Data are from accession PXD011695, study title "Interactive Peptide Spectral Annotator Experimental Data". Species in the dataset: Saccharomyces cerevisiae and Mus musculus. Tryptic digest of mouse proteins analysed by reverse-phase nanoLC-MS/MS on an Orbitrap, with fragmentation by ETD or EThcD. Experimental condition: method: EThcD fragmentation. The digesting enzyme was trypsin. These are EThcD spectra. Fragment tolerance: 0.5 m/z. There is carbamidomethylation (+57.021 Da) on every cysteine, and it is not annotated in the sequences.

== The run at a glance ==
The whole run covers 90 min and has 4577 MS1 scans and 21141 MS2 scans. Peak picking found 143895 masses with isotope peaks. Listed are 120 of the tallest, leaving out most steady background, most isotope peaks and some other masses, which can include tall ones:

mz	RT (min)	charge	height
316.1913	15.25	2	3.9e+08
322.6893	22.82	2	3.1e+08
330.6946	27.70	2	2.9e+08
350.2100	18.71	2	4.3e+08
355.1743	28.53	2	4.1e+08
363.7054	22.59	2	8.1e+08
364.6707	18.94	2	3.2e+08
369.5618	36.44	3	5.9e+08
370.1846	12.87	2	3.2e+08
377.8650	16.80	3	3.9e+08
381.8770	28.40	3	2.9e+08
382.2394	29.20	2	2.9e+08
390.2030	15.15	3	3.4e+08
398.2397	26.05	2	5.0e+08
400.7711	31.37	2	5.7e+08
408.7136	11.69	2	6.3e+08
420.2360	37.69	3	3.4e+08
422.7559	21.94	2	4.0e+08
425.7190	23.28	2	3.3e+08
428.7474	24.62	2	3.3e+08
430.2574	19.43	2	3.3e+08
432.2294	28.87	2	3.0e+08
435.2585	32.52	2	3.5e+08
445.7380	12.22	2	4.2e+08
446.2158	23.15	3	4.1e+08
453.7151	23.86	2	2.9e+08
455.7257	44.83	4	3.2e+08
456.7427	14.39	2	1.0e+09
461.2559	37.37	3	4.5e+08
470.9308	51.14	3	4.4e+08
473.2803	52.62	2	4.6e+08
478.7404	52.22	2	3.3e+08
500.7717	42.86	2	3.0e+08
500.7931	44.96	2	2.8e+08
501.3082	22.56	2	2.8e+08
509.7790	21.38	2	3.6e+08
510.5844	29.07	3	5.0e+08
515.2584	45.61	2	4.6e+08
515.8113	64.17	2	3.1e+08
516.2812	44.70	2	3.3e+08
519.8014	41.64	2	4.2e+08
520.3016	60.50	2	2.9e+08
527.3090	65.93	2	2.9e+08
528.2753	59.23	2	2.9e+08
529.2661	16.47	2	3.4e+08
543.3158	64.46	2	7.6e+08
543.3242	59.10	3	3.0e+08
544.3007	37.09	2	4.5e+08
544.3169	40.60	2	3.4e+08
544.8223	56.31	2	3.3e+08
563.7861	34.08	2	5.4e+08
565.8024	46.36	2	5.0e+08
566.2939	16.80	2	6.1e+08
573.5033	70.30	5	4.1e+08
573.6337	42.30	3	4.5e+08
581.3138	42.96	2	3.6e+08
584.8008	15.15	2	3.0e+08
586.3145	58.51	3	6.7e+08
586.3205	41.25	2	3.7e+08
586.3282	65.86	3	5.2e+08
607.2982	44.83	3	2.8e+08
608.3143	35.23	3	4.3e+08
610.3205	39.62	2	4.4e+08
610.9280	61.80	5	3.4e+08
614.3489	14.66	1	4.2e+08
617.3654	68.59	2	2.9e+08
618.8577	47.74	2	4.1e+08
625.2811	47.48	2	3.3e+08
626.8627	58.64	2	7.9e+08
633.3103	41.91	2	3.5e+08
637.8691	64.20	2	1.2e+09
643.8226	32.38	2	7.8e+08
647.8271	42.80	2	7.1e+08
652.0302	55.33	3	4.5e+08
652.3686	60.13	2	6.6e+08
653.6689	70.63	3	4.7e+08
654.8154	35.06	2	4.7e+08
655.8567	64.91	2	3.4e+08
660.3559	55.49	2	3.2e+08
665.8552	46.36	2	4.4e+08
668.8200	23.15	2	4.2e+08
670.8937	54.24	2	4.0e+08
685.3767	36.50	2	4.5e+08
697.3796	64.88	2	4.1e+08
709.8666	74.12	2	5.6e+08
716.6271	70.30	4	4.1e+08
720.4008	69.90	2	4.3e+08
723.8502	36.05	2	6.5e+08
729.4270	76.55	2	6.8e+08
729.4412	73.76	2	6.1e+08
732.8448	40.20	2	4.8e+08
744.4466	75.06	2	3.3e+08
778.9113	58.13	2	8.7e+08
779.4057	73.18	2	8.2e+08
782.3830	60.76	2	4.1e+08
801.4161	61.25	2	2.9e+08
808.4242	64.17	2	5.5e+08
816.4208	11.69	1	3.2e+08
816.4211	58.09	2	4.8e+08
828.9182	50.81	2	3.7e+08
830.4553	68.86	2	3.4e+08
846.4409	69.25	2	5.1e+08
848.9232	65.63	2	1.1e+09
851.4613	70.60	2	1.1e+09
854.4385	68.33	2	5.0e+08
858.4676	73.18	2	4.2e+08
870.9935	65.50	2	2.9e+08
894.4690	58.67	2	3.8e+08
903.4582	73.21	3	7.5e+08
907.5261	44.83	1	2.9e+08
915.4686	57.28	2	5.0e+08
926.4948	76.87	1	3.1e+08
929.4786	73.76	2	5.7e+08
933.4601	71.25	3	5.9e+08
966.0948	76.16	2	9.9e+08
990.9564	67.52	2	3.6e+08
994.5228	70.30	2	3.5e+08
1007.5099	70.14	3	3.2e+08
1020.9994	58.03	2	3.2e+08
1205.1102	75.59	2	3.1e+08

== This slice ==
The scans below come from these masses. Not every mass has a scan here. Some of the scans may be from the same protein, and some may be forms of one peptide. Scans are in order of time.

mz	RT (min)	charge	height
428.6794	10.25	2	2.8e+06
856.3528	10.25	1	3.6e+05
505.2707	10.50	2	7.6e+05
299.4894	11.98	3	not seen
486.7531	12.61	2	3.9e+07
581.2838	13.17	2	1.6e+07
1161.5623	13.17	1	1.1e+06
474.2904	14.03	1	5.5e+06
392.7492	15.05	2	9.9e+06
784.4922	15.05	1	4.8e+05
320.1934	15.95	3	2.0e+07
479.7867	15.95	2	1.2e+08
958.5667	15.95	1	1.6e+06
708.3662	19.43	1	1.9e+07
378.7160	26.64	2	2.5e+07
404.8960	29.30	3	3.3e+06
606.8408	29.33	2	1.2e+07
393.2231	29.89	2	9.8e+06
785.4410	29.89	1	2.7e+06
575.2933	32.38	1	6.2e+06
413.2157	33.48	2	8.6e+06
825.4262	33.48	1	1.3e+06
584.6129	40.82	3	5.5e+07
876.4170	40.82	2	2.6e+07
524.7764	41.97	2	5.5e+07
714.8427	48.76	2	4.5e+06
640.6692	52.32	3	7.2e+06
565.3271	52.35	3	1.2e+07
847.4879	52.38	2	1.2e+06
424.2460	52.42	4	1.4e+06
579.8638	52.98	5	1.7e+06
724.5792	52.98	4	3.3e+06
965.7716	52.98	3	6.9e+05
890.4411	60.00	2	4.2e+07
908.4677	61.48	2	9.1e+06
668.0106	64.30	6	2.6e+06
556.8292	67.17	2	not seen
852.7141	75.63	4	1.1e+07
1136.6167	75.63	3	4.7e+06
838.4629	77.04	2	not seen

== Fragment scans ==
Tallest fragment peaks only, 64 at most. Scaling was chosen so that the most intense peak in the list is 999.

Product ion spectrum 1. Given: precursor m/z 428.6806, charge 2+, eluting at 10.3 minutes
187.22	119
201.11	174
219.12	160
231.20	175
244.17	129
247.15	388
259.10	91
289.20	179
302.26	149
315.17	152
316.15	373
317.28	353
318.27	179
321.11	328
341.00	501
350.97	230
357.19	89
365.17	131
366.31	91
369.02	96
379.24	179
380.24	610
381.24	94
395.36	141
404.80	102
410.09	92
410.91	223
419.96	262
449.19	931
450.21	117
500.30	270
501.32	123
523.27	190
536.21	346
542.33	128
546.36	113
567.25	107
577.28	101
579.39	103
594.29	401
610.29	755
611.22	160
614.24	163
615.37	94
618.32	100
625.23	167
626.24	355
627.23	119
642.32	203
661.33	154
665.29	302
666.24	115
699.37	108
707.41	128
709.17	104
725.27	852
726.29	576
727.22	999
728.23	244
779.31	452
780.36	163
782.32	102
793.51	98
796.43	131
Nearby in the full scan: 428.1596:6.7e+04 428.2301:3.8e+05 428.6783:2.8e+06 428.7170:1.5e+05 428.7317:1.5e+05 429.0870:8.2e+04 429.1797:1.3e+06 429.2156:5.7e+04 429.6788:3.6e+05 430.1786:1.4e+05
Ion assignments: 523.27 (y4), 610.29 (y5 +S), 725.27 (y6 +D), 379.24 (z3 +M[Oxidation]TK), 594.29 (z5 +SQ), 709.17 (z6 +D), 247.15 (b2 +MD), 626.24 (c5), 727.22 (c6 +T), 316.15 (b3-H2O), 219.12 (a2), 419.96 (prec-H2O^2)
Proposed sequence: MDSQM[Oxidation]TK
ID confidence: secure

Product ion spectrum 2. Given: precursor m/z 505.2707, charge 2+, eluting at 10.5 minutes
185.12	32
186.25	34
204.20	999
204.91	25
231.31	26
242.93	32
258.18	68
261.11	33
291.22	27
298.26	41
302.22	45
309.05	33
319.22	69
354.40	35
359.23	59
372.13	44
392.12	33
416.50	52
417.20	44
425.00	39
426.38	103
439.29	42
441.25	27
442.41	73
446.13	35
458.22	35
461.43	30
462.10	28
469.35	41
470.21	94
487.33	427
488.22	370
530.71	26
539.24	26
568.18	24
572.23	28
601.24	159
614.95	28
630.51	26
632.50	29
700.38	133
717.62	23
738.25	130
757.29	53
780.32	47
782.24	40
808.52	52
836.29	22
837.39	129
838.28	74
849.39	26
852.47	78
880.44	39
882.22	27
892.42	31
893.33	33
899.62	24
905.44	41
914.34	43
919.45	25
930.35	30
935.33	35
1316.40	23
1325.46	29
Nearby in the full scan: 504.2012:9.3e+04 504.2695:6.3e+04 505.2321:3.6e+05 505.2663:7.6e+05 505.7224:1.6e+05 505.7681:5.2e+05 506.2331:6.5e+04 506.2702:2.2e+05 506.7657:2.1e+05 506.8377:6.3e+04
Ion assignments: 359.23 (z3 +DLK), 204.20 (c1 +W), 539.24 (c4 +STF), 880.44 (c7 +LDL), 470.21 (y4-H2O)
Proposed sequence: WSTFLDLK
ID confidence: probable

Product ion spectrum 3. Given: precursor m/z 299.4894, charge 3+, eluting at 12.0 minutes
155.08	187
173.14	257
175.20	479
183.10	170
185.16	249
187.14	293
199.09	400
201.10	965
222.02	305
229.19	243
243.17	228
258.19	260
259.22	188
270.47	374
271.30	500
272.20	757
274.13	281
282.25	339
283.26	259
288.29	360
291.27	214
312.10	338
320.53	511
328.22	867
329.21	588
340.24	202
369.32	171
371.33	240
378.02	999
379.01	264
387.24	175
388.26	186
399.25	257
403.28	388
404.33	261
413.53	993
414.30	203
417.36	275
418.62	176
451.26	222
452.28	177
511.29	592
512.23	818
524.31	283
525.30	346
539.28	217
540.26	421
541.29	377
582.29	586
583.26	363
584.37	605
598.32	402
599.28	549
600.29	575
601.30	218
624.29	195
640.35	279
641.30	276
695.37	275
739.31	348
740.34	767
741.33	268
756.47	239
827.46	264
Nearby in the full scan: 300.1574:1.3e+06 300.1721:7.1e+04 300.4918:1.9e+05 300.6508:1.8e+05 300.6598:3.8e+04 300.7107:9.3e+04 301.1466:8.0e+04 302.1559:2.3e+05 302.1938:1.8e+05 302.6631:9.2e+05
Ion assignments: 175.20 (y1 +R), 274.13 (y2 +V), 403.28 (y3 +E), 540.26 (y4 +H), 378.02 (y6^2 +DV), 413.53 (y7^2 +A), 258.19 (z2 +VR), 387.24 (z3 +E), 524.31 (z4 +H), 511.29 (c5), 640.35 (c6 +E), 739.31 (c7 +V), 320.53 (c6^2 or y5^2)
Proposed sequence: AADVHEVR
ID confidence: secure

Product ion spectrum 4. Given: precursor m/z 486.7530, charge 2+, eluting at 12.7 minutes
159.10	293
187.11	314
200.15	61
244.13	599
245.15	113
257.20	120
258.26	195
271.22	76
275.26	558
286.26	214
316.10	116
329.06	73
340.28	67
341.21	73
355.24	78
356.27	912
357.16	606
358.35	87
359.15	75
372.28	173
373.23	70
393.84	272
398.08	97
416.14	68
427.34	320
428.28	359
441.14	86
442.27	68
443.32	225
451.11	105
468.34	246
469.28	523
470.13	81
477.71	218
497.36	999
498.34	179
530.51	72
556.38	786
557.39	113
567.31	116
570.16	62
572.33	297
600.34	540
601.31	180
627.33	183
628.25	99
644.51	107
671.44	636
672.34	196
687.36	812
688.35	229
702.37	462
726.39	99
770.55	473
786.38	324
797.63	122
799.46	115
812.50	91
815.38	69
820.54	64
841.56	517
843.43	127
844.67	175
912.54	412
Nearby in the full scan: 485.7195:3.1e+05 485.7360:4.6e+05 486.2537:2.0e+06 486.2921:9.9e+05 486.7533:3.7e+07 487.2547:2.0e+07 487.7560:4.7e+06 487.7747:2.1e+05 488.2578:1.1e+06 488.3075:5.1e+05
Ion assignments: 244.13 (y2 +PK), 372.28 (y3 +K), 443.32 (y4 +A), 572.33 (y5 +E), 687.36 (y6 +D), 786.38 (y7 +V), 393.84 (y7^2), 356.27 (z3 +KPK), 427.34 (z4 +A), 556.38 (z5 +E), 671.44 (z6 +D), 770.55 (z7 +V), 841.56 (z8 +A), 187.11 (b2 +DA), 286.26 (b3 +V), 843.43 (c8), 355.24 (y3-NH3), 159.10 (a2), 258.26 (a3), 477.71 (prec-H2O^2)
Proposed sequence: DAVDEAKPK
ID confidence: secure

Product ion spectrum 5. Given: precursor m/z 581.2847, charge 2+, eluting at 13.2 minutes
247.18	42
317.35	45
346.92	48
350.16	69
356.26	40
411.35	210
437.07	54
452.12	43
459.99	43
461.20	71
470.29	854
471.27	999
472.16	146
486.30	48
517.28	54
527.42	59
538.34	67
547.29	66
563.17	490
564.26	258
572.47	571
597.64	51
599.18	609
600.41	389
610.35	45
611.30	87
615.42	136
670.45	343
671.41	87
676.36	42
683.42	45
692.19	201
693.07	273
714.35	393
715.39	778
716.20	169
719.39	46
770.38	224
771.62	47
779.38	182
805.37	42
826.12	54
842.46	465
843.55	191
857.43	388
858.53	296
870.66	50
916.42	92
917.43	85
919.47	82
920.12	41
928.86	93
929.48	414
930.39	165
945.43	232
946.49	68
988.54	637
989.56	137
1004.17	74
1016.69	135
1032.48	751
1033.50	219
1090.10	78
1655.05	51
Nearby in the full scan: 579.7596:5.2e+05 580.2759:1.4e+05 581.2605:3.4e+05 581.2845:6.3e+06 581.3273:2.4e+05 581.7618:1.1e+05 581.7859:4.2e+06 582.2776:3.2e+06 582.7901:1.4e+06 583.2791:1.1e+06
Ion assignments: 486.30 (y4), 615.42 (y5 +E), 945.43 (y8 +SKD), 470.29 (z4), 599.18 (z5 +E), 714.35 (z6 +D), 842.46 (z7 +K), 929.48 (z8 +S), 1016.69 (z9 +S), 547.29 (b5), 676.36 (b6 +E), 805.37 (b7 +E), 919.47 (c8), 1032.48 (y9 or c9), 572.47 (prec-H2O^2)
Proposed sequence: ESSKDEEPLK
ID confidence: secure

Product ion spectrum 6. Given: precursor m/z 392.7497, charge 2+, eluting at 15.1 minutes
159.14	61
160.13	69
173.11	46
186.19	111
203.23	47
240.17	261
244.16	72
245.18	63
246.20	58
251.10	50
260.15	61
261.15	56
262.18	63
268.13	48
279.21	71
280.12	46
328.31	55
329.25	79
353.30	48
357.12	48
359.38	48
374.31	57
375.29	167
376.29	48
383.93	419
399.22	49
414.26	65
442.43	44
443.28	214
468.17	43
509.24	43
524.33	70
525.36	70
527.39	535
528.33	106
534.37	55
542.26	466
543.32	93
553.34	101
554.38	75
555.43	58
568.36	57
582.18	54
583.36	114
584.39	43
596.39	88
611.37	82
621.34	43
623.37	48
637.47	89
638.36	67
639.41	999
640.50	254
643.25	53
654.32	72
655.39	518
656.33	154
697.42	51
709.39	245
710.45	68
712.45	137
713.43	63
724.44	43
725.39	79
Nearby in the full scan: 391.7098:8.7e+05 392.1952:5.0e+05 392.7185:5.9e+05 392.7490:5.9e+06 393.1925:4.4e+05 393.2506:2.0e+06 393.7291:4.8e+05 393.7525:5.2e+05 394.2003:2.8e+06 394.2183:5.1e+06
Ion assignments: 260.15 (y2 +LK), 359.38 (y3 +V), 527.39 (y5 +PA), 244.16 (z2 +LK), 414.26 (z4 +AV), 639.41 (z6 +KP), 443.28 (c4), 542.26 (c5 +V), 240.17 (b2-H2O), 621.34 (b6-NH3), 655.39 (y6 or c6), 383.93 (prec-H2O^2)
Proposed sequence: EKPAVLK
ID confidence: secure

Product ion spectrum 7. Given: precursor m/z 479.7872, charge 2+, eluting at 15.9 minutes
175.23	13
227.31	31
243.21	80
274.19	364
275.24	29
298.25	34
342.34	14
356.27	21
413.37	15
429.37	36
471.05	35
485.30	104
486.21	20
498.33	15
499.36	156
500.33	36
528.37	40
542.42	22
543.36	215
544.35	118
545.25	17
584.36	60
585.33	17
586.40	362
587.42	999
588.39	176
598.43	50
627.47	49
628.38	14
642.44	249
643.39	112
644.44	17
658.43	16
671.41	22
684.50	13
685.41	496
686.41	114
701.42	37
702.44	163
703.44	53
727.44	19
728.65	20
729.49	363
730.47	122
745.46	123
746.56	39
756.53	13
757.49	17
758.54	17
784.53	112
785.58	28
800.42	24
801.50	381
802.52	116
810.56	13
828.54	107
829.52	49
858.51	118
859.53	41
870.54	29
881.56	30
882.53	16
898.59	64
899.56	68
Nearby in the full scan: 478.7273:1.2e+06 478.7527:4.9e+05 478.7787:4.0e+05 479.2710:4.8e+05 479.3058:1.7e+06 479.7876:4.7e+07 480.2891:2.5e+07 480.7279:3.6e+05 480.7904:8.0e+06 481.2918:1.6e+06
Ion assignments: 588.39 (y5), 701.42 (y6 +L), 274.19 (z2 +DR), 685.41 (z6), 499.36 (b4), 784.53 (b7 +AVD), 587.42 (c5), 801.50 (c7 +VD), 542.42 (a5), 471.05 (prec-H2O^2)
Proposed sequence: EKLKAVDR
ID confidence: probable

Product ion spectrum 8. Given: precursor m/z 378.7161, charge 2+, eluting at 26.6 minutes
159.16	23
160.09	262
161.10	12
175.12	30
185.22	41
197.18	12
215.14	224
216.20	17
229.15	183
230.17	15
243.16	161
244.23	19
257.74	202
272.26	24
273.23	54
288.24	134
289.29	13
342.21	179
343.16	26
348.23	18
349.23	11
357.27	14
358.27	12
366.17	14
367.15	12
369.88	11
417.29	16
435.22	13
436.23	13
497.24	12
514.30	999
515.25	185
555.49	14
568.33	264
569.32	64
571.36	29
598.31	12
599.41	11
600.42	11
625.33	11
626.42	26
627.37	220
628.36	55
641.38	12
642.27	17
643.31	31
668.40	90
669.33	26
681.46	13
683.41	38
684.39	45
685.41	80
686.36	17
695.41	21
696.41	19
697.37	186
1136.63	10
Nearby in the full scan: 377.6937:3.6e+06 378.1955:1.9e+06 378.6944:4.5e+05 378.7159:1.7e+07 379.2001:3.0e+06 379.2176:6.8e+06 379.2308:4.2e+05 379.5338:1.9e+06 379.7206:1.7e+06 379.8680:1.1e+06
Ion assignments: 643.31 (y6), 514.30 (c5), 243.16 (y2-NH3), 626.42 (y6-NH3), 627.37 (z6 or c6)
Proposed sequence: INGDPLK
ID confidence: outside chance
Runners-up: LANPAGGR via the M+1 peak (outside chance)
The evidence is split between these peptides.

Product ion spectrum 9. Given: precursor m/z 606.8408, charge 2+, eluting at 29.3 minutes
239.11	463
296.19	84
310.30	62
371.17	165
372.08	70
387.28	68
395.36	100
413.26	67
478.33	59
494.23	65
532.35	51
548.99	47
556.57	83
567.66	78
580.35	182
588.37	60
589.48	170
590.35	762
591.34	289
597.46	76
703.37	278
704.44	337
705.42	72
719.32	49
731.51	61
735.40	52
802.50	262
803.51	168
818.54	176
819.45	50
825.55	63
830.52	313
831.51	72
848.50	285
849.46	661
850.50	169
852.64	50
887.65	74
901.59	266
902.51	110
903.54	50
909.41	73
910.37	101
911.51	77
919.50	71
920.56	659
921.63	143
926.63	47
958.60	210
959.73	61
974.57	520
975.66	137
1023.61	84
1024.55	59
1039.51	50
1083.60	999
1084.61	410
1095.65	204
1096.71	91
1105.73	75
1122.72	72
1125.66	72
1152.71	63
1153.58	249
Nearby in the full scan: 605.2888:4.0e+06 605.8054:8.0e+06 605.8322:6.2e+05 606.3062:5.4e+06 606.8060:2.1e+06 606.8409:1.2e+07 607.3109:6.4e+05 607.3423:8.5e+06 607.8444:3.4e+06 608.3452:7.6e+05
Ion assignments: 310.30 (y2 +YK), 478.33 (y4 +PA), 818.54 (y7 +VIQ), 974.57 (y9 +GV), 556.57 (y10^2 +H), 590.35 (z5), 703.37 (z6 +I), 802.50 (z7 +V), 901.59 (z8 +V), 958.60 (z9 +G), 1095.65 (z10 +H), 239.11 (b2 +TH), 296.19 (b3 +G), 395.36 (b4 +V), 494.23 (b5 +V), 735.40 (b7 +IQ), 849.46 (c8), 920.56 (c9 +A), 1083.60 (c10 +Y), 588.37 (y5-H2O)
Proposed sequence: THGVVIQPAYK
ID confidence: secure

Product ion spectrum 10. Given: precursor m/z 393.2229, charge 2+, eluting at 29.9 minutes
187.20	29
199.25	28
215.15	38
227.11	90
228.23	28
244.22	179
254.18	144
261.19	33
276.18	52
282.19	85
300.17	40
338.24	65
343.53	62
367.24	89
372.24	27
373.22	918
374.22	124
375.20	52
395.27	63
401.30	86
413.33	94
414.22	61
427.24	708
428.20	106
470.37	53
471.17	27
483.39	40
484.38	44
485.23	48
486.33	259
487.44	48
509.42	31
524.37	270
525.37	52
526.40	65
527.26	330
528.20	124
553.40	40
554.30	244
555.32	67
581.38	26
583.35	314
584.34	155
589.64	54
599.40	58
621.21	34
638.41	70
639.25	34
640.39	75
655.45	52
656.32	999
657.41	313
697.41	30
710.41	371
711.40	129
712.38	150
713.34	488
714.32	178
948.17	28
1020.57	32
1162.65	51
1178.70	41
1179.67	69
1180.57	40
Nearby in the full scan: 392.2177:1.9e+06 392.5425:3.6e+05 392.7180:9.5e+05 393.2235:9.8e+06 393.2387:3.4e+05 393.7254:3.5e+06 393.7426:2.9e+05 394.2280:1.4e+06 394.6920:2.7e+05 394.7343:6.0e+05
Ion assignments: 276.18 (y2 +EK), 373.22 (y3 +P), 486.33 (y4 +L), 599.40 (y5 +I), 470.37 (z4), 583.35 (z5 +I), 640.39 (z6 +G), 187.20 (b2 +EG), 300.17 (b3 +I), 413.33 (b4 +L), 527.26 (c5), 581.38 (y5-H2O), 638.41 (y6-H2O), 282.19 (b3-H2O), 395.27 (b4-H2O), 656.32 (c6 or y6)
Proposed sequence: EGILPEK
ID confidence: secure

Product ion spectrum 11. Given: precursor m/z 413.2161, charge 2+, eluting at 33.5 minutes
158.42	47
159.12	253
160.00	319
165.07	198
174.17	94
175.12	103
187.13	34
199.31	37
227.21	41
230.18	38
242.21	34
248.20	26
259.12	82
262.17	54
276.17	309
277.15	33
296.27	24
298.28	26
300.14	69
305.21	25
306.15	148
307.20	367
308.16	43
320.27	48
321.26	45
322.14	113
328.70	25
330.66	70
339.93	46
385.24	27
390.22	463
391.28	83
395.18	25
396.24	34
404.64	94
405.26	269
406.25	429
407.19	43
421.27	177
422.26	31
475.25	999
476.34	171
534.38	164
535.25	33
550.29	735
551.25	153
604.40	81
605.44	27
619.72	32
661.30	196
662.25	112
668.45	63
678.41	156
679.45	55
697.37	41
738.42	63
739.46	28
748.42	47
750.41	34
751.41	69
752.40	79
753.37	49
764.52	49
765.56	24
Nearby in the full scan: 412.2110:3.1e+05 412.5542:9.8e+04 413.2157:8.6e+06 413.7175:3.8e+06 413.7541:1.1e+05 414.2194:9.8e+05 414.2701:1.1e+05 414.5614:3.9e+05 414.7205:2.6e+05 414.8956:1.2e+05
Ion assignments: 175.12 (y1 +R), 322.14 (y2 +F), 421.27 (y3 +V), 534.38 (y4 +L), 678.41 (y6 +GS), 159.12 (z1 +R), 306.15 (z2 +F), 165.07 (c1 +M[Oxidation]), 305.21 (y2-NH3), 604.40 (y5-NH3), 661.30 (y6-NH3), 187.13 (b2-H2O), 405.26 (z3 or b4)
Proposed sequence: M[Oxidation]GSLVFR
ID confidence: secure

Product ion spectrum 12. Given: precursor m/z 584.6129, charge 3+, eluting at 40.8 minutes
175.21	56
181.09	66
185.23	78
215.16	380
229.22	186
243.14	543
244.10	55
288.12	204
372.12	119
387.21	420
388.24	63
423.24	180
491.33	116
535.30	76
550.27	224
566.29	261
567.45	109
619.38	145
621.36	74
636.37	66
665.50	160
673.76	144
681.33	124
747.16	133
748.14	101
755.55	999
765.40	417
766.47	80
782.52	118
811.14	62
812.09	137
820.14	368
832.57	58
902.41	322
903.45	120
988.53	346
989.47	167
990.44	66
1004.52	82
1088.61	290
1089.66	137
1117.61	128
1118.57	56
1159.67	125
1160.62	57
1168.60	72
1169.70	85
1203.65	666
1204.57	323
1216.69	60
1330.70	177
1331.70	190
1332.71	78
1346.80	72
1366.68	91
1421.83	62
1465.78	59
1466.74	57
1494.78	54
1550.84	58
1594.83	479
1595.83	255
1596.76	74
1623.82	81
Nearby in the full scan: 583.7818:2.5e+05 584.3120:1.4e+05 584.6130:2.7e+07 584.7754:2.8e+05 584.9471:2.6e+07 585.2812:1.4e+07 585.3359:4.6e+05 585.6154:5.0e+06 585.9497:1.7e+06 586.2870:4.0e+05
Ion assignments: 175.21 (y1 +R), 566.29 (y4 +YVE), 681.33 (y5 +D), 1004.52 (y8 +HSV), 1346.80 (y11 +NVE), 673.76 (y11^2), 755.55 (y12^2 +Y), 820.14 (y13^2 +E), 288.12 (z2 +ER), 387.21 (z3 +V), 550.27 (z4 +Y), 988.53 (z8), 1117.61 (z9 +E), 1216.69 (z10 +V), 1330.70 (z11 +N), 812.09 (z13^2 +EY), 243.14 (b2 +IE), 619.38 (b5 +YNV), 423.24 (c3 +IEY), 636.37 (c5 +NV), 765.40 (c6 +E), 902.41 (c7 +H), 989.47 (c8 +S), 1088.61 (c9 +V), 1203.65 (c10 +D), 1366.68 (c11 +Y), 1465.78 (c12 +V), 1594.83 (c13 +E), 215.16 (a2)
Proposed sequence: IEYNVEHSVDYVER
ID confidence: secure

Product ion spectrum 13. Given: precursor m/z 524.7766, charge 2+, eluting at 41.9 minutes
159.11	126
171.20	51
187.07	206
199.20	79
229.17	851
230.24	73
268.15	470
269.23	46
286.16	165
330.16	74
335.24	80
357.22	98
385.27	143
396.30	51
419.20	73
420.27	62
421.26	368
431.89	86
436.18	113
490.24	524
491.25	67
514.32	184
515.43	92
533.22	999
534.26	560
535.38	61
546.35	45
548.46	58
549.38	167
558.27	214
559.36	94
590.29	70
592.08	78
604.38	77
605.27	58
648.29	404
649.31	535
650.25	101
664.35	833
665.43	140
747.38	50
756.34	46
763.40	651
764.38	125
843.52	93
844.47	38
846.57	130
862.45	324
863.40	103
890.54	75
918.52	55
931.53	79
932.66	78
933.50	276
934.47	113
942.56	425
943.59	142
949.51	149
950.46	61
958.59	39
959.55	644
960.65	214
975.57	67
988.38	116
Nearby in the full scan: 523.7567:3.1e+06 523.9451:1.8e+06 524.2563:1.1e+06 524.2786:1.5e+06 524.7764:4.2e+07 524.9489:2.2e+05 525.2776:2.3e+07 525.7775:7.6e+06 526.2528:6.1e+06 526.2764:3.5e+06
Ion assignments: 648.29 (y5), 862.45 (y7 +LT), 431.89 (y7^2), 949.51 (y8 +S), 846.57 (z7), 933.50 (z8 +S), 187.07 (b2 +VS), 664.35 (c6), 763.40 (c7 +V), 286.16 (y2-NH3), 931.53 (y8-H2O), 159.11 (z1 or a2), 533.22 (y4 or c5)
Proposed sequence: VSLTDMVQR
ID confidence: secure

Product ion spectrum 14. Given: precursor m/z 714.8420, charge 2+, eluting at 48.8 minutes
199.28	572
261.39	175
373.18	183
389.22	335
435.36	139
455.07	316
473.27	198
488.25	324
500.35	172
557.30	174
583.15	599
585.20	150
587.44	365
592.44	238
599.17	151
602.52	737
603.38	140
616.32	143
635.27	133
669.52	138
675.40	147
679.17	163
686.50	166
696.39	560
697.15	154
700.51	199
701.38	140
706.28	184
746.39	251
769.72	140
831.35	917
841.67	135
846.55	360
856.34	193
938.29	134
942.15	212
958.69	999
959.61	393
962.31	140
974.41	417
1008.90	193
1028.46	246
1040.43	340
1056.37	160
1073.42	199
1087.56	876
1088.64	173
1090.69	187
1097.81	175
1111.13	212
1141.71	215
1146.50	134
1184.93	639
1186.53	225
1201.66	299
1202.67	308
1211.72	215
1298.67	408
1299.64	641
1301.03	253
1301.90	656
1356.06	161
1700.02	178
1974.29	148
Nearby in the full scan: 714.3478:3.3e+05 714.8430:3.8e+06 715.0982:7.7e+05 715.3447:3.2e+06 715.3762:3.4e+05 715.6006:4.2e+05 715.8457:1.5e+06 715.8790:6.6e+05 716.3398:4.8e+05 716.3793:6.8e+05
Ion assignments: 373.18 (y3 +LLK), 958.69 (y8), 488.25 (z4), 1056.37 (b8), 1073.42 (c8), 1186.53 (c9 +L), 1299.64 (c10 +L), 1028.46 (a8)
Proposed sequence: WFHDHSDMLLK
ID confidence: probable

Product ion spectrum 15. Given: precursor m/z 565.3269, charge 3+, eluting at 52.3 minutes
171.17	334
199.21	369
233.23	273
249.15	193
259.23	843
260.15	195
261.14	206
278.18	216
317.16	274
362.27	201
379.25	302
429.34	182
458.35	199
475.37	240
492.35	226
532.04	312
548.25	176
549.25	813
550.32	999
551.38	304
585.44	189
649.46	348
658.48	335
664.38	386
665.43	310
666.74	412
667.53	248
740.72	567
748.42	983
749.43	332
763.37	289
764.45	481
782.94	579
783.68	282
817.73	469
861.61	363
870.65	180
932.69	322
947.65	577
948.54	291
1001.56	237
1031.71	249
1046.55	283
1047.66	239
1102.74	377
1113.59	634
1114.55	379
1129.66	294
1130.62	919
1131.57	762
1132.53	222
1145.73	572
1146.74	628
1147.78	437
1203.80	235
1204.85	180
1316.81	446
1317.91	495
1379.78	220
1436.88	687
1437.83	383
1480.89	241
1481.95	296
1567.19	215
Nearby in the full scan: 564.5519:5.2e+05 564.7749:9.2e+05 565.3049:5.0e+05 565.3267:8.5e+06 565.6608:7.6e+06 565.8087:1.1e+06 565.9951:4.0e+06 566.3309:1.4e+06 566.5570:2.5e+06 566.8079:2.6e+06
Ion assignments: 429.34 (y4), 764.45 (y7 +VVH), 317.16 (y9^3 +AI), 532.04 (y15^3), 259.23 (z2 +KK), 550.32 (z5 +HPG), 649.46 (z6 +V), 861.61 (z8 +IV), 932.69 (z9 +A), 1031.71 (z10 +V), 1146.74 (z11 +D), 1203.80 (z12 +G), 1316.81 (z13 +L), 740.72 (z14^2 +Y), 199.21 (b2 +TP), 362.27 (b3 +Y), 379.25 (c3 +TPY), 492.35 (c4 +L), 549.25 (c5 +G), 664.38 (c6 +D), 763.37 (c7 +V), 947.65 (c9 +AI), 1046.55 (c10 +V), 1145.73 (c11 +V), 1379.78 (c13 +HP), 1436.88 (c14 +G), 782.94 (c15^2 +K), 171.17 (a2), 748.42 (z7 or y14^2)
Proposed sequence: TPYLGDVAIVVHPGKK
ID confidence: secure

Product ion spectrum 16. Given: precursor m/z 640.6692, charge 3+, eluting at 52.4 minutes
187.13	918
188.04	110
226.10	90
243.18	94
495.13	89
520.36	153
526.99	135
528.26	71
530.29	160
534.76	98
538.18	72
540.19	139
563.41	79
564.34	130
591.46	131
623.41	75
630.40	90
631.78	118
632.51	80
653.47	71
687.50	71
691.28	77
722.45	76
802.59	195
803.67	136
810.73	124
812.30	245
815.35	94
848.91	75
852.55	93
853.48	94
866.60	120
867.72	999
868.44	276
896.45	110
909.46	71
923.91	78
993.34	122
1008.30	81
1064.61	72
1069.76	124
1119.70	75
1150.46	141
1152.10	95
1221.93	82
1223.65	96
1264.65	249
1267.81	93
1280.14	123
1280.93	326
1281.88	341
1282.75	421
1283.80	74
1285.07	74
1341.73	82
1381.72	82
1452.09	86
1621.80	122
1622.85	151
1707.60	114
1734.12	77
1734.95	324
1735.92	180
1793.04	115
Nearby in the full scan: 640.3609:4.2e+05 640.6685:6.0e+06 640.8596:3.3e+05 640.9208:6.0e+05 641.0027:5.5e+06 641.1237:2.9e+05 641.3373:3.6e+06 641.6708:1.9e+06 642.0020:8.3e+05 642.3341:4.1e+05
Ion assignments: 1264.65 (y11), 1622.85 (y14 +ETQ), 812.30 (y14^2), 852.55 (z15^2), 528.26 (b5), 867.72 (c15^2), 896.45 (c16^2 +G), 187.13 (y2-NH3), 540.19 (y5-NH3 or y9^2)
Proposed sequence: SIPETQKGVIFYESHGK
ID confidence: outside chance

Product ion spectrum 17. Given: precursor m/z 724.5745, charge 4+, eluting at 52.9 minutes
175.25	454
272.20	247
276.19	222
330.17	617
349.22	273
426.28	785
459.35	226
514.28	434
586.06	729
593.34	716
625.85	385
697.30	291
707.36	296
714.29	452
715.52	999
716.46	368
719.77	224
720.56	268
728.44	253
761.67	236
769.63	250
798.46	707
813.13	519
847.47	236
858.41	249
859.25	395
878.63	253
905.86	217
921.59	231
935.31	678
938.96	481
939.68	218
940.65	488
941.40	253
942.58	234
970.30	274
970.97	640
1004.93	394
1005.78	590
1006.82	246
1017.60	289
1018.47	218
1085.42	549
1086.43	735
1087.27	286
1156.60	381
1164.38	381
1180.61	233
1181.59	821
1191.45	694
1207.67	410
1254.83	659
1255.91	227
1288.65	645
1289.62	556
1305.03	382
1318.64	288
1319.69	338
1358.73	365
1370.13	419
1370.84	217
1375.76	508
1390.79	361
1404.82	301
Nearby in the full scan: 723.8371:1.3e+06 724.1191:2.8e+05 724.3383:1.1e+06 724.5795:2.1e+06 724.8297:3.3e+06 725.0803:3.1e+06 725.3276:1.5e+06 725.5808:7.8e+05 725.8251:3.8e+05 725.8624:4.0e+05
Ion assignments: 175.25 (y1 +R), 276.19 (y2 +T), 769.63 (y12^2), 813.13 (y13^2 +S), 935.31 (y15^2 +PF), 1164.38 (y19^2), 728.44 (z6), 1017.60 (z8 +EC), 1180.61 (z9 +Y), 761.67 (z12^2 +VIE), 878.63 (z14^2 +FS), 1305.03 (z21^2), 272.20 (b2 +RD), 697.30 (b5 +HCQ), 1358.73 (b11), 426.28 (c3 +RDH), 714.29 (c5 +CQ), 1288.65 (c10), 1375.76 (c11 +S), 859.25 (c14^2 +VIE), 1004.93 (c16^2 +YE), 1085.42 (c17^2 +C), 1254.83 (c20^2 +KPN), 940.65 (c15^2 or b7)
Proposed sequence: RDHCQWGSPFSVIEYECKPNETR
ID confidence: secure

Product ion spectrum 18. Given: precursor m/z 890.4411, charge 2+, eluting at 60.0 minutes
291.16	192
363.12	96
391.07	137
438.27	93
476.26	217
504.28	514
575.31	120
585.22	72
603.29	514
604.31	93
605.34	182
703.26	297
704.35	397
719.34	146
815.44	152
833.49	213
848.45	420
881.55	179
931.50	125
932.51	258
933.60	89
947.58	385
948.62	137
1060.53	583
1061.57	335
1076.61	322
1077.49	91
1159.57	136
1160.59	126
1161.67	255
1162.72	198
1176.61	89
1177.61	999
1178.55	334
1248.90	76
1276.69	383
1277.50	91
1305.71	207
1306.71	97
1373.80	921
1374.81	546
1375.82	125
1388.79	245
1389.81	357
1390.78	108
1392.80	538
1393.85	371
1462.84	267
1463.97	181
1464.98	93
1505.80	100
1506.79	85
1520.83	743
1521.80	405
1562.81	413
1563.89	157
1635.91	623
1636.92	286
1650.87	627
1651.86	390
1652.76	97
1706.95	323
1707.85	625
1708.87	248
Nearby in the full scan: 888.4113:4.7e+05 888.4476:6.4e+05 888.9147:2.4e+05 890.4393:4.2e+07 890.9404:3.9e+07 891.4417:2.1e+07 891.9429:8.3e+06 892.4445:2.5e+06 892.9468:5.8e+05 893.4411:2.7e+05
Ion assignments: 291.16 (y3 +GSK), 605.34 (y7), 719.34 (y8 +N), 848.45 (y9 +E), 947.58 (y10 +V), 1076.61 (y11 +E), 1177.61 (y12 +T), 1276.69 (y13 +V), 1389.81 (y14 +L), 1651.86 (y16 +DF), 703.26 (z8), 931.50 (z10 +VE), 1060.53 (z11 +E), 1161.67 (z12 +T), 1373.80 (z14 +LV), 1520.83 (z15 +F), 1635.91 (z16 +D), 1706.95 (z17 +A), 391.07 (b4), 504.28 (b5 +L), 603.29 (b6 +V), 704.35 (b7 +T), 833.49 (b8 +E), 932.51 (b9 +V), 1650.87 (c17), 1159.57 (y12-H2O), 585.22 (b6-H2O), 815.44 (b8-H2O), 363.12 (a4), 476.26 (a5), 575.31 (a6), 881.55 (prec-H2O^2)
Proposed sequence: GADFLVTEVENGGSLGSK
ID confidence: secure

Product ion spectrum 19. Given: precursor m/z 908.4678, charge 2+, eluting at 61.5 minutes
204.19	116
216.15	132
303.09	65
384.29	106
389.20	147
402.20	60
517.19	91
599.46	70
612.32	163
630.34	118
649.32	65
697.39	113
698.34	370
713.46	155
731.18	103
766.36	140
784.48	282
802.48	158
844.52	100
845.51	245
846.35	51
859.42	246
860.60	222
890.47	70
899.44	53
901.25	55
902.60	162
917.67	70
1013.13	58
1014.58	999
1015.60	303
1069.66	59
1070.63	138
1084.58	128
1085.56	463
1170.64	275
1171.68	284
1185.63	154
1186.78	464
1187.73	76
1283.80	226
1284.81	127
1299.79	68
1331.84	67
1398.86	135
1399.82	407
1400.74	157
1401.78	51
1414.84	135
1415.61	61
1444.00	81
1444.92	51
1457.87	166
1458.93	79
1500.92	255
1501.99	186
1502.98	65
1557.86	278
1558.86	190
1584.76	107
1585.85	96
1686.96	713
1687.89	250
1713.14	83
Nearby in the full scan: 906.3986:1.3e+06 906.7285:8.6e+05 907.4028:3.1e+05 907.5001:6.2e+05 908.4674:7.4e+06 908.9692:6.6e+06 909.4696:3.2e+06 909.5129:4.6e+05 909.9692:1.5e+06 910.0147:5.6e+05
Ion assignments: 204.19 (y2 +GK), 389.20 (y5 +GGA), 599.46 (y7 +PL), 917.67 (y10 +GFN), 1014.58 (y11 +P), 1085.56 (y12 +A), 1186.78 (y13 +T), 1299.79 (y14 +I), 1414.84 (y15 +D), 697.39 (z8), 844.52 (z9 +F), 1069.66 (z12 +APG), 1170.64 (z13 +T), 1283.80 (z14 +I), 1398.86 (z15 +D), 1584.76 (z17 +SV), 1713.14 (z18 +Q), 216.15 (b2 +SQ), 303.09 (b3 +S), 402.20 (b4 +V), 517.19 (b5 +D), 630.34 (b6 +I), 802.48 (b8 +TA), 1331.84 (c13), 1686.96 (c18), 384.29 (b4-H2O), 612.32 (b6-H2O), 784.48 (b8-H2O), 1399.82 (a14), 713.46 (y8 or b7-H2O)
Proposed sequence: SQSVDITAPGFNPLGGAGK
ID confidence: secure

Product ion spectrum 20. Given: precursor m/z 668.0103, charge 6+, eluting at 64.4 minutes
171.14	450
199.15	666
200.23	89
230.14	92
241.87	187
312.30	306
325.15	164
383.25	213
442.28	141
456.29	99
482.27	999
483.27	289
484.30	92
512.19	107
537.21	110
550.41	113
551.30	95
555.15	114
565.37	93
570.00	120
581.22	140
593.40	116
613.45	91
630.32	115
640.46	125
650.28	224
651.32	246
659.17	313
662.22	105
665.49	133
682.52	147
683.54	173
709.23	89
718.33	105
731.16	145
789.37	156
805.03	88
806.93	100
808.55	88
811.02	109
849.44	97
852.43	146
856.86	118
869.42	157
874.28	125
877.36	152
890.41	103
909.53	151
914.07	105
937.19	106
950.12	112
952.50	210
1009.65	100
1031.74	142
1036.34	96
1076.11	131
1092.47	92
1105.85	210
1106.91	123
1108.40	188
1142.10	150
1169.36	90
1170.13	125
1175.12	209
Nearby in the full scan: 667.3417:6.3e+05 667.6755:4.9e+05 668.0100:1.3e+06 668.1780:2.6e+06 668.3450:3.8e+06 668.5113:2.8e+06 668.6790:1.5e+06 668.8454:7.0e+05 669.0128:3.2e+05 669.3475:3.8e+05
Ion assignments: 482.27 (y4), 581.22 (y5 +V), 682.52 (y6 +T), 565.37 (z5), 199.15 (b2 +VV), 312.30 (b3 +L), 383.25 (b4 +A), 512.19 (b5 +E), 613.45 (b6 +T), 630.32 (c6), 1105.85 (c20^2), 171.14 (a2)
Proposed sequence: VVLAETTNAHATLTGLHYYHQDWSHAAAYVTVPPLR
ID confidence: probable

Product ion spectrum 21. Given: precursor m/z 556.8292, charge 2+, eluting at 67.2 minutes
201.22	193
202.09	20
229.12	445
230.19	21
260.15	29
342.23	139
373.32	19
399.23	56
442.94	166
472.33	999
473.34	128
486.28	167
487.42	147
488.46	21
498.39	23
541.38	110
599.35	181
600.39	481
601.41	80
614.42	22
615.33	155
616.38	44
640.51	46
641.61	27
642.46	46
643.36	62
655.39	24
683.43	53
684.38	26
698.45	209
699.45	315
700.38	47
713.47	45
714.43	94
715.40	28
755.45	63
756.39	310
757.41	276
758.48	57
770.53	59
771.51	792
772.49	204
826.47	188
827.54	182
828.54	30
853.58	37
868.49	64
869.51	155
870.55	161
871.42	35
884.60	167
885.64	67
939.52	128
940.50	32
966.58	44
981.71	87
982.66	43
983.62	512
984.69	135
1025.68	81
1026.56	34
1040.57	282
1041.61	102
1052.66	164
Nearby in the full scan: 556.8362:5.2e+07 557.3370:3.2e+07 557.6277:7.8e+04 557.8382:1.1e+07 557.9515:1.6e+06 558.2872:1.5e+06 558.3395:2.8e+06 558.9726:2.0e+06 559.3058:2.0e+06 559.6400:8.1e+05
Ion assignments: 260.15 (y2 +LK), 615.33 (y5 +QQV), 771.51 (y6 +R), 884.60 (y7 +I), 442.94 (y7^2), 599.35 (z5), 755.45 (z6 +R), 868.49 (z7 +I), 229.12 (b2 +NN), 342.23 (b3 +I), 498.39 (b4 +R), 853.58 (b7 +QQV), 966.58 (b8 +L), 643.36 (c5), 870.55 (c7 +QV), 983.62 (c8 +L), 981.71 (y8-NH3), 201.22 (a2)
Proposed sequence: NNIRQQVLK
ID confidence: secure

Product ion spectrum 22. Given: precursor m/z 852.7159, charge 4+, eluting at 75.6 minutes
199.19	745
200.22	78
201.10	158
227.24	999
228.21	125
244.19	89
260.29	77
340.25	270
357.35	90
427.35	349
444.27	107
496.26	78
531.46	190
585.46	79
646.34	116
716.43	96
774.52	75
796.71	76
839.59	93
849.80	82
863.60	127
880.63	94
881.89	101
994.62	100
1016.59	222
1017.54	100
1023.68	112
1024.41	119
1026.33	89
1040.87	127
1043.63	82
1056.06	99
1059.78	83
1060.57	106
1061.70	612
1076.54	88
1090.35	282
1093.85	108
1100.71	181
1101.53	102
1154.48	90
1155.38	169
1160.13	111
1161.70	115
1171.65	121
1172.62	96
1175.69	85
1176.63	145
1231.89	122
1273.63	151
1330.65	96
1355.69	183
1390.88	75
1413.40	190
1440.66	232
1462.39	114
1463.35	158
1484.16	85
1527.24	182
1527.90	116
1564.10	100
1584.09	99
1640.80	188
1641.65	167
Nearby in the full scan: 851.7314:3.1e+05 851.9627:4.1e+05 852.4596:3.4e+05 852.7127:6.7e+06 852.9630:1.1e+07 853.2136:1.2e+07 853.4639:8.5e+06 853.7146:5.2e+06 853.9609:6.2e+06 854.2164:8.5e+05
Ion assignments: 260.29 (y2 +LK), 716.43 (y6), 863.60 (y7 +F), 1176.63 (y10 +TLV), 1061.70 (y30^3), 585.46 (z5), 1059.78 (z9), 1231.89 (z11 +AT), 1040.87 (z19^2), 1155.38 (z22^2 +ATG), 227.24 (b2 +LI), 340.25 (b3 +I), 427.35 (b4 +S), 444.27 (c4), 531.46 (c5 +S), 646.34 (c6 +D), 880.63 (c8 +YA), 1043.63 (c9 +Y), 1100.71 (c10 +G), 1171.65 (c11 +A), 1175.69 (c23^2), 1462.39 (c28^2), 774.52 (b7-H2O), 199.19 (a2), 244.19 (c2 or z2), 357.35 (c3 or z3)
Proposed sequence: LIISSDYAYGATGHPGIIPPHATLVFDVELLK
ID confidence: secure

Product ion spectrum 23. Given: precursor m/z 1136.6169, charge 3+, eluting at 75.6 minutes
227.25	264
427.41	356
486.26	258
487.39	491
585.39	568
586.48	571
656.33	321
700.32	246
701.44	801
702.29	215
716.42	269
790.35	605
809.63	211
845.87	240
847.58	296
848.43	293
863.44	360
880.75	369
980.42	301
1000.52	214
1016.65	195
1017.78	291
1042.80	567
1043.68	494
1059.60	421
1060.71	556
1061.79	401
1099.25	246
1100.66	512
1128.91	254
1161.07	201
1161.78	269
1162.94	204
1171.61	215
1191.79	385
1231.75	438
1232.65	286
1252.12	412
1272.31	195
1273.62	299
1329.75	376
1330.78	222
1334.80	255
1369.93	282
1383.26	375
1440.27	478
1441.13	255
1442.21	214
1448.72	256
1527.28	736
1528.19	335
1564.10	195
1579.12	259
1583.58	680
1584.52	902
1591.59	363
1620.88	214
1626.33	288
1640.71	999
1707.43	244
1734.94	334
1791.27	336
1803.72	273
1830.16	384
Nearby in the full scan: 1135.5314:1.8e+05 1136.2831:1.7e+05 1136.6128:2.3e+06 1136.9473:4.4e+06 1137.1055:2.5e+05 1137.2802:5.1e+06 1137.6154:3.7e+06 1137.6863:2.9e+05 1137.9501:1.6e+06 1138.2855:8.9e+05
The same neutral mass as scan 22, in a different charge state and at about the same time. Recurring here: scan 22's b4, c8, c10, c11, y6, z5, z9 and z11.
Ion assignments: 716.42 (y6), 1579.12 (y14), 980.42 (y18^2), 1191.79 (y23^2), 1591.59 (y30^2), 1099.25 (y31^3 +I), 486.26 (z4), 585.39 (z5 +V), 700.32 (z6 +D), 847.58 (z7 +F), 1059.60 (z9 +LV), 1231.75 (z11 +AT), 227.25 (b2 +LI), 427.41 (b4 +IS), 809.63 (c7), 880.75 (c8 +A), 1100.66 (c10 +YG), 1171.61 (c11 +A), 1329.75 (c13 +TG), 1620.88 (c16 +HPG), 863.44 (b8 or y7), 1273.62 (y24^2 or b25^2), 1583.58 (c30^2 or z30^2)
Proposed sequence: LIISSDYAYGATGHPGIIPPHATLVFDVELLK
ID confidence: secure

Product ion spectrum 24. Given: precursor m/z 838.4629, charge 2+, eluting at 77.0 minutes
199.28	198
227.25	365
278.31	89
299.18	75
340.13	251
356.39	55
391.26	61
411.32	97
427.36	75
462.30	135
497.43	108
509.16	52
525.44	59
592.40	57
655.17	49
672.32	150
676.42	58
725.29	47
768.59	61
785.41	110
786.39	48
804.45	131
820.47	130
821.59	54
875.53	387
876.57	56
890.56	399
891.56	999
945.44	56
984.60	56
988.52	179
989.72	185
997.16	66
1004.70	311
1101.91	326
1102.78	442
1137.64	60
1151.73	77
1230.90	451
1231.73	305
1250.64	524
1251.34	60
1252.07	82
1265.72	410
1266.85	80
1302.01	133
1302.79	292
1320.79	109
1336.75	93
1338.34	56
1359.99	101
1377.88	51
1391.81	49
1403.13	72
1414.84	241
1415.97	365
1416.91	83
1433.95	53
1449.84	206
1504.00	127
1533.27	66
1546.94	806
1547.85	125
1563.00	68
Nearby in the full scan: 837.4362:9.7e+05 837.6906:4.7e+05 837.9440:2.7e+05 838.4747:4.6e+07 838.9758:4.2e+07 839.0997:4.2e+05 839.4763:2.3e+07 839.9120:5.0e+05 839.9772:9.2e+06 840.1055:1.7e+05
Ion assignments: 278.31 (y2 +MK), 391.26 (y3 +I), 1231.73 (y11), 1449.84 (y13 +M[Oxidation]A), 1563.00 (y14 +L), 227.25 (b2 +LL), 462.30 (c4), 1415.97 (c13), 356.39 (b3-H2O), 427.36 (b4-H2O), 199.28 (a2), 875.53 (a8), 1302.79 (y12 or c12), 1546.94 (c14 or z14)
Proposed sequence: LLM[Oxidation]ASKKDDPGIIMK
ID confidence: uncertain

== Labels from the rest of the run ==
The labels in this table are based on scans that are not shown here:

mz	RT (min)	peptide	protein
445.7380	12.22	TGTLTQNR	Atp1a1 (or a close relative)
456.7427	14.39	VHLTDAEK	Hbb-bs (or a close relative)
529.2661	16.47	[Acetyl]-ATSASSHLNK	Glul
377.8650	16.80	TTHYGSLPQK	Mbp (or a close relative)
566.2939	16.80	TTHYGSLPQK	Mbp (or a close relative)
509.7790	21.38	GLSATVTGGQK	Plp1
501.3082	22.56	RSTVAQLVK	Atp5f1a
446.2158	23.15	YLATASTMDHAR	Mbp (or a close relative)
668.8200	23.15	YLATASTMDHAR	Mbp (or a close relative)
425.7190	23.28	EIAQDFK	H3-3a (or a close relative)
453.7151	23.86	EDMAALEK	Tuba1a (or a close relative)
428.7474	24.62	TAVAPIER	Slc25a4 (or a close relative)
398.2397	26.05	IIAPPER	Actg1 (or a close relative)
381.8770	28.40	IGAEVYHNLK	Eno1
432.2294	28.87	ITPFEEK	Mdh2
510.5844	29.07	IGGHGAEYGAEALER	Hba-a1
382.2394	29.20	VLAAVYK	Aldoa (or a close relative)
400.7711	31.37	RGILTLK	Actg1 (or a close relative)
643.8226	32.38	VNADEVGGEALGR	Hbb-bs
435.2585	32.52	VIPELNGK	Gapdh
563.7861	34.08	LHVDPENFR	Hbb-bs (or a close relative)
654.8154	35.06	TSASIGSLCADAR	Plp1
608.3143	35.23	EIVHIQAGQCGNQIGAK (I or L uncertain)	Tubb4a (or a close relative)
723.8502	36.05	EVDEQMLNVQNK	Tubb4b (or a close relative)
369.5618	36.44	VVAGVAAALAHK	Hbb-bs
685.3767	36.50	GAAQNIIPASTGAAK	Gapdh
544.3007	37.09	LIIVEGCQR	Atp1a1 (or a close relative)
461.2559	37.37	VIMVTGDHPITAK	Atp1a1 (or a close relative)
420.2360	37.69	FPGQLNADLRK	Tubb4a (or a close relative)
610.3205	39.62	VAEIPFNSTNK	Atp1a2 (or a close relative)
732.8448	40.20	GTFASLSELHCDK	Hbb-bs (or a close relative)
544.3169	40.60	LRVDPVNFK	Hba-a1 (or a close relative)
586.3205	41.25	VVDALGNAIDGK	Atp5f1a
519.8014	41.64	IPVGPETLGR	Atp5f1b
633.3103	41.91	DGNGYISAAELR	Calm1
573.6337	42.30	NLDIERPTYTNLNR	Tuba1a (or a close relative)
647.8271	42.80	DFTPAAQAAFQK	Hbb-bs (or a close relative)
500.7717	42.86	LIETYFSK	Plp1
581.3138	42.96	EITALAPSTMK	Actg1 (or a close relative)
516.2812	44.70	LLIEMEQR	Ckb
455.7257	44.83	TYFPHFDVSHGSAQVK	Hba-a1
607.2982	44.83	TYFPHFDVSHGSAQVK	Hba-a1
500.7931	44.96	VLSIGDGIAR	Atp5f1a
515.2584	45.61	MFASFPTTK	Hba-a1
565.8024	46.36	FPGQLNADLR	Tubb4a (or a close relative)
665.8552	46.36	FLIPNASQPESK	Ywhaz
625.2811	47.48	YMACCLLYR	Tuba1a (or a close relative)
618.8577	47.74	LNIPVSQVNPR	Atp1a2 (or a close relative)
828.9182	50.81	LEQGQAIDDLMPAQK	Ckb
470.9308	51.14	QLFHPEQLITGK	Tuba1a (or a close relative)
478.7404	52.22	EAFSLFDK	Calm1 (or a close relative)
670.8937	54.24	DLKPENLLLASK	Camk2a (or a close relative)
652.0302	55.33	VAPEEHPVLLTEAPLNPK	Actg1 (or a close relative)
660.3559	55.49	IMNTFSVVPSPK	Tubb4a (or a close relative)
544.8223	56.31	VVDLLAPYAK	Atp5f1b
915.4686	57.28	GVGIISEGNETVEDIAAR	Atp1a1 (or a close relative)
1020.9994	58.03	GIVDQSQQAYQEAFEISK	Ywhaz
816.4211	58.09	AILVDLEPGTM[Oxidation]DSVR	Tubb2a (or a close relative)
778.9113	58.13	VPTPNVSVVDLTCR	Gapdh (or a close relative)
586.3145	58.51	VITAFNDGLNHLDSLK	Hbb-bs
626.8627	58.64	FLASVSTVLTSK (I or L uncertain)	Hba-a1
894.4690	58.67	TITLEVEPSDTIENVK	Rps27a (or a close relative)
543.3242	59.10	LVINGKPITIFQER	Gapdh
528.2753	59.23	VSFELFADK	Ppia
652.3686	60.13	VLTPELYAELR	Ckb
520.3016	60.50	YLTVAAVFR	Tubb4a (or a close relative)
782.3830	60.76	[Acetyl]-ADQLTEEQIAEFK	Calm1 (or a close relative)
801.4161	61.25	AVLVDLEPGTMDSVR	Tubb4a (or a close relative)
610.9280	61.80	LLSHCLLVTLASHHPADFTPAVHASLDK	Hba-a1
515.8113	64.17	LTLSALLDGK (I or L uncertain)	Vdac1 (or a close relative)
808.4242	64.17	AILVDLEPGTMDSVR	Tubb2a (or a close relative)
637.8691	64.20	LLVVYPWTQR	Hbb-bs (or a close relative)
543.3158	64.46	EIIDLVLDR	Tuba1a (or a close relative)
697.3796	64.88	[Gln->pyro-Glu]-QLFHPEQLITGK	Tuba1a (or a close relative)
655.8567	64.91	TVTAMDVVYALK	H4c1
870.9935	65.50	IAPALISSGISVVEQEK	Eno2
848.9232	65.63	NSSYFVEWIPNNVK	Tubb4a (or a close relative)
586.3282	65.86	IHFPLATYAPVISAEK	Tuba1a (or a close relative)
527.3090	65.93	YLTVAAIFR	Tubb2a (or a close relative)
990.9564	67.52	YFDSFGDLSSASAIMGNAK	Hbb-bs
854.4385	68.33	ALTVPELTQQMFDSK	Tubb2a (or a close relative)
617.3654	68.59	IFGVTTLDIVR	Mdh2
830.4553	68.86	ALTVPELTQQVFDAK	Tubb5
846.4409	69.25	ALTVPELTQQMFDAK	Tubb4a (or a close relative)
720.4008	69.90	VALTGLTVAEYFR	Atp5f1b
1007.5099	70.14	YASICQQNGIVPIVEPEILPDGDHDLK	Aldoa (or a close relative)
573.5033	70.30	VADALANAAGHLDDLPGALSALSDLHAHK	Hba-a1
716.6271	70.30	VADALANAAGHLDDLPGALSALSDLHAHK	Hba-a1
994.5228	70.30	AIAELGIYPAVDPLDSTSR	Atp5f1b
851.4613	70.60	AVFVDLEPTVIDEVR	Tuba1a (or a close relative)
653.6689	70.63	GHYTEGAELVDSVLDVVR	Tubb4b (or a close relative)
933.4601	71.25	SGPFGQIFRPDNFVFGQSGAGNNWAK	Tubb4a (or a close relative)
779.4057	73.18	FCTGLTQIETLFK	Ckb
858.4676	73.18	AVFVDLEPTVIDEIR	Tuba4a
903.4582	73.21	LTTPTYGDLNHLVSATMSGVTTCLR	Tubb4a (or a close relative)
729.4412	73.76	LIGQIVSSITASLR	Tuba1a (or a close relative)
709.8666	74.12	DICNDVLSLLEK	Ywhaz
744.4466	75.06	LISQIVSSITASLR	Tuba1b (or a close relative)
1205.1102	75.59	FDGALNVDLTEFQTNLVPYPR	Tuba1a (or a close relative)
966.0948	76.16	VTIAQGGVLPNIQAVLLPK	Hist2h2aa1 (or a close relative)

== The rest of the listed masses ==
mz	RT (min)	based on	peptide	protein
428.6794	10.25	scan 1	MDSQM[Oxidation]TK	Stx1b
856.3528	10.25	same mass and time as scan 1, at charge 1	MDSQM[Oxidation]TK	Stx1b
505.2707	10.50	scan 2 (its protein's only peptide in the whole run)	WSTFLDLK	Uncharacterized protein C4orf54 homolog (E0CYV9) (rests on one peptide)
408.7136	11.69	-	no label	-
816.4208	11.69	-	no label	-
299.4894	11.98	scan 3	AADVHEVR	Pkm
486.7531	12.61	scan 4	DAVDEAKPK	Gap43
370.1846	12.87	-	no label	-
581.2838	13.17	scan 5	ESSKDEEPLK	Map2
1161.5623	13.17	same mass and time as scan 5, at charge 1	ESSKDEEPLK	Map2
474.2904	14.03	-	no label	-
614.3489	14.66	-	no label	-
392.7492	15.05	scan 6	EKPAVLK	Oxr1
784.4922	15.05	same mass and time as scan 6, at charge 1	EKPAVLK	Oxr1
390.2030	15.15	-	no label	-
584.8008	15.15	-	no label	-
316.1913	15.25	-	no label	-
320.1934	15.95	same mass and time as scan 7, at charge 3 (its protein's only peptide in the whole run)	EKLKAVDR	FIG4 (rests on one peptide)
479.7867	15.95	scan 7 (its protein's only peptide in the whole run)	EKLKAVDR	FIG4 (rests on one peptide)
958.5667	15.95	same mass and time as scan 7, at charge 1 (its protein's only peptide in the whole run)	EKLKAVDR	FIG4 (rests on one peptide)
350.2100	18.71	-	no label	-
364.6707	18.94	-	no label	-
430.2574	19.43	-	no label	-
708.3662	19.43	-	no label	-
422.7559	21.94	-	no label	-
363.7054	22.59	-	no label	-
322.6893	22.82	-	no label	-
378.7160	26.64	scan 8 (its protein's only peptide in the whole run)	INGDPLK (only a guess)	Kcnmb3, if the peptide is right (rests on one peptide)
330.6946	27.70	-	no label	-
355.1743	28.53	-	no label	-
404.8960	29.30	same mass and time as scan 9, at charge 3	THGVVIQPAYK	Cd200
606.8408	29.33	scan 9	THGVVIQPAYK	Cd200
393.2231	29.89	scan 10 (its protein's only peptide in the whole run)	EGILPEK	Ensa (rests on one peptide)
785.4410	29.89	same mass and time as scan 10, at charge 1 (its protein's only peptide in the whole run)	EGILPEK	Ensa (rests on one peptide)
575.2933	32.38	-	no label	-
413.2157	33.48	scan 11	M[Oxidation]GSLVFR	Cd200
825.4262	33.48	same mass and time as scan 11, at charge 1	M[Oxidation]GSLVFR	Cd200
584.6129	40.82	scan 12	IEYNVEHSVDYVER	Stx1b
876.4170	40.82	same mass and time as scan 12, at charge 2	IEYNVEHSVDYVER	Stx1b
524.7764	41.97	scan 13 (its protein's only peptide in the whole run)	VSLTDMVQR	Dst (rests on one peptide)
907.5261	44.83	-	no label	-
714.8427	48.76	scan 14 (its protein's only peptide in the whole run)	WFHDHSDMLLK	Rnf213 (rests on one peptide)
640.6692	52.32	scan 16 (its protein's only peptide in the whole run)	SIPETQKGVIFYESHGK (only a guess)	ADH1, if the peptide is right (rests on one peptide)
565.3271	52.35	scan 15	TPYLGDVAIVVHPGKK	Dpysl5
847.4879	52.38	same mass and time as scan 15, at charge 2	TPYLGDVAIVVHPGKK	Dpysl5
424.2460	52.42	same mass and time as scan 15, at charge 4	TPYLGDVAIVVHPGKK	Dpysl5
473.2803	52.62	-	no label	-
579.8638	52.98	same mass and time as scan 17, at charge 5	RDHCQWGSPFSVIEYECKPNETR	Cnrip1
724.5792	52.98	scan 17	RDHCQWGSPFSVIEYECKPNETR	Cnrip1
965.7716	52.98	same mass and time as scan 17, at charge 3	RDHCQWGSPFSVIEYECKPNETR	Cnrip1
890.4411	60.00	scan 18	GADFLVTEVENGGSLGSK	Pkm
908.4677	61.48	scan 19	SQSVDITAPGFNPLGGAGK	Oxr1
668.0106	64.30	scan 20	VVLAETTNAHATLTGLHYYHQDWSHAAAYVTVPPLR	Dpysl5
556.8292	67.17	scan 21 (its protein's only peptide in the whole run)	NNIRQQVLK	Bod1l (rests on one peptide)
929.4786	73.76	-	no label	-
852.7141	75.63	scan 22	LIISSDYAYGATGHPGIIPPHATLVFDVELLK	Fkbp1a
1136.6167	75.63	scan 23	LIISSDYAYGATGHPGIIPPHATLVFDVELLK	Fkbp1a
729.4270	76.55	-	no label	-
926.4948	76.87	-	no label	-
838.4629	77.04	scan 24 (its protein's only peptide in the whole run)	LLM[Oxidation]ASKKDDPGIIMK (uncertain)	Fgfr1op2, if the peptide is right (rests on one peptide)

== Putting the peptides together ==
- Scans 1 and 12: 2 peptides of Syntaxin-1B (Stx1b, P61264). These scans cover residues 182-188 and 232-245 of its 288 residues.
- Scans 3 and 18: 2 peptides of Pyruvate kinase PKM (Pkm, P52480). These scans cover residues 189-206 and 248-255 of its 531 residues.
- Scans 6 and 19: 2 peptides of Oxidation resistance protein 1 (Oxr1, Q4KMM3). These scans cover residues 13-31 and 471-477 of its 866 residues.
- Scans 9 and 11: 2 peptides of OX-2 membrane glycoprotein (Cd200, O54901). These scans cover residues 1-7 and 81-91 of its 278 residues.
- Scans 15 and 20: 2 peptides of Dihydropyrimidinase-related protein 5 (Dpysl5, Q9EQF6). These scans cover residues 266-301 and 490-505 of its 564 residues.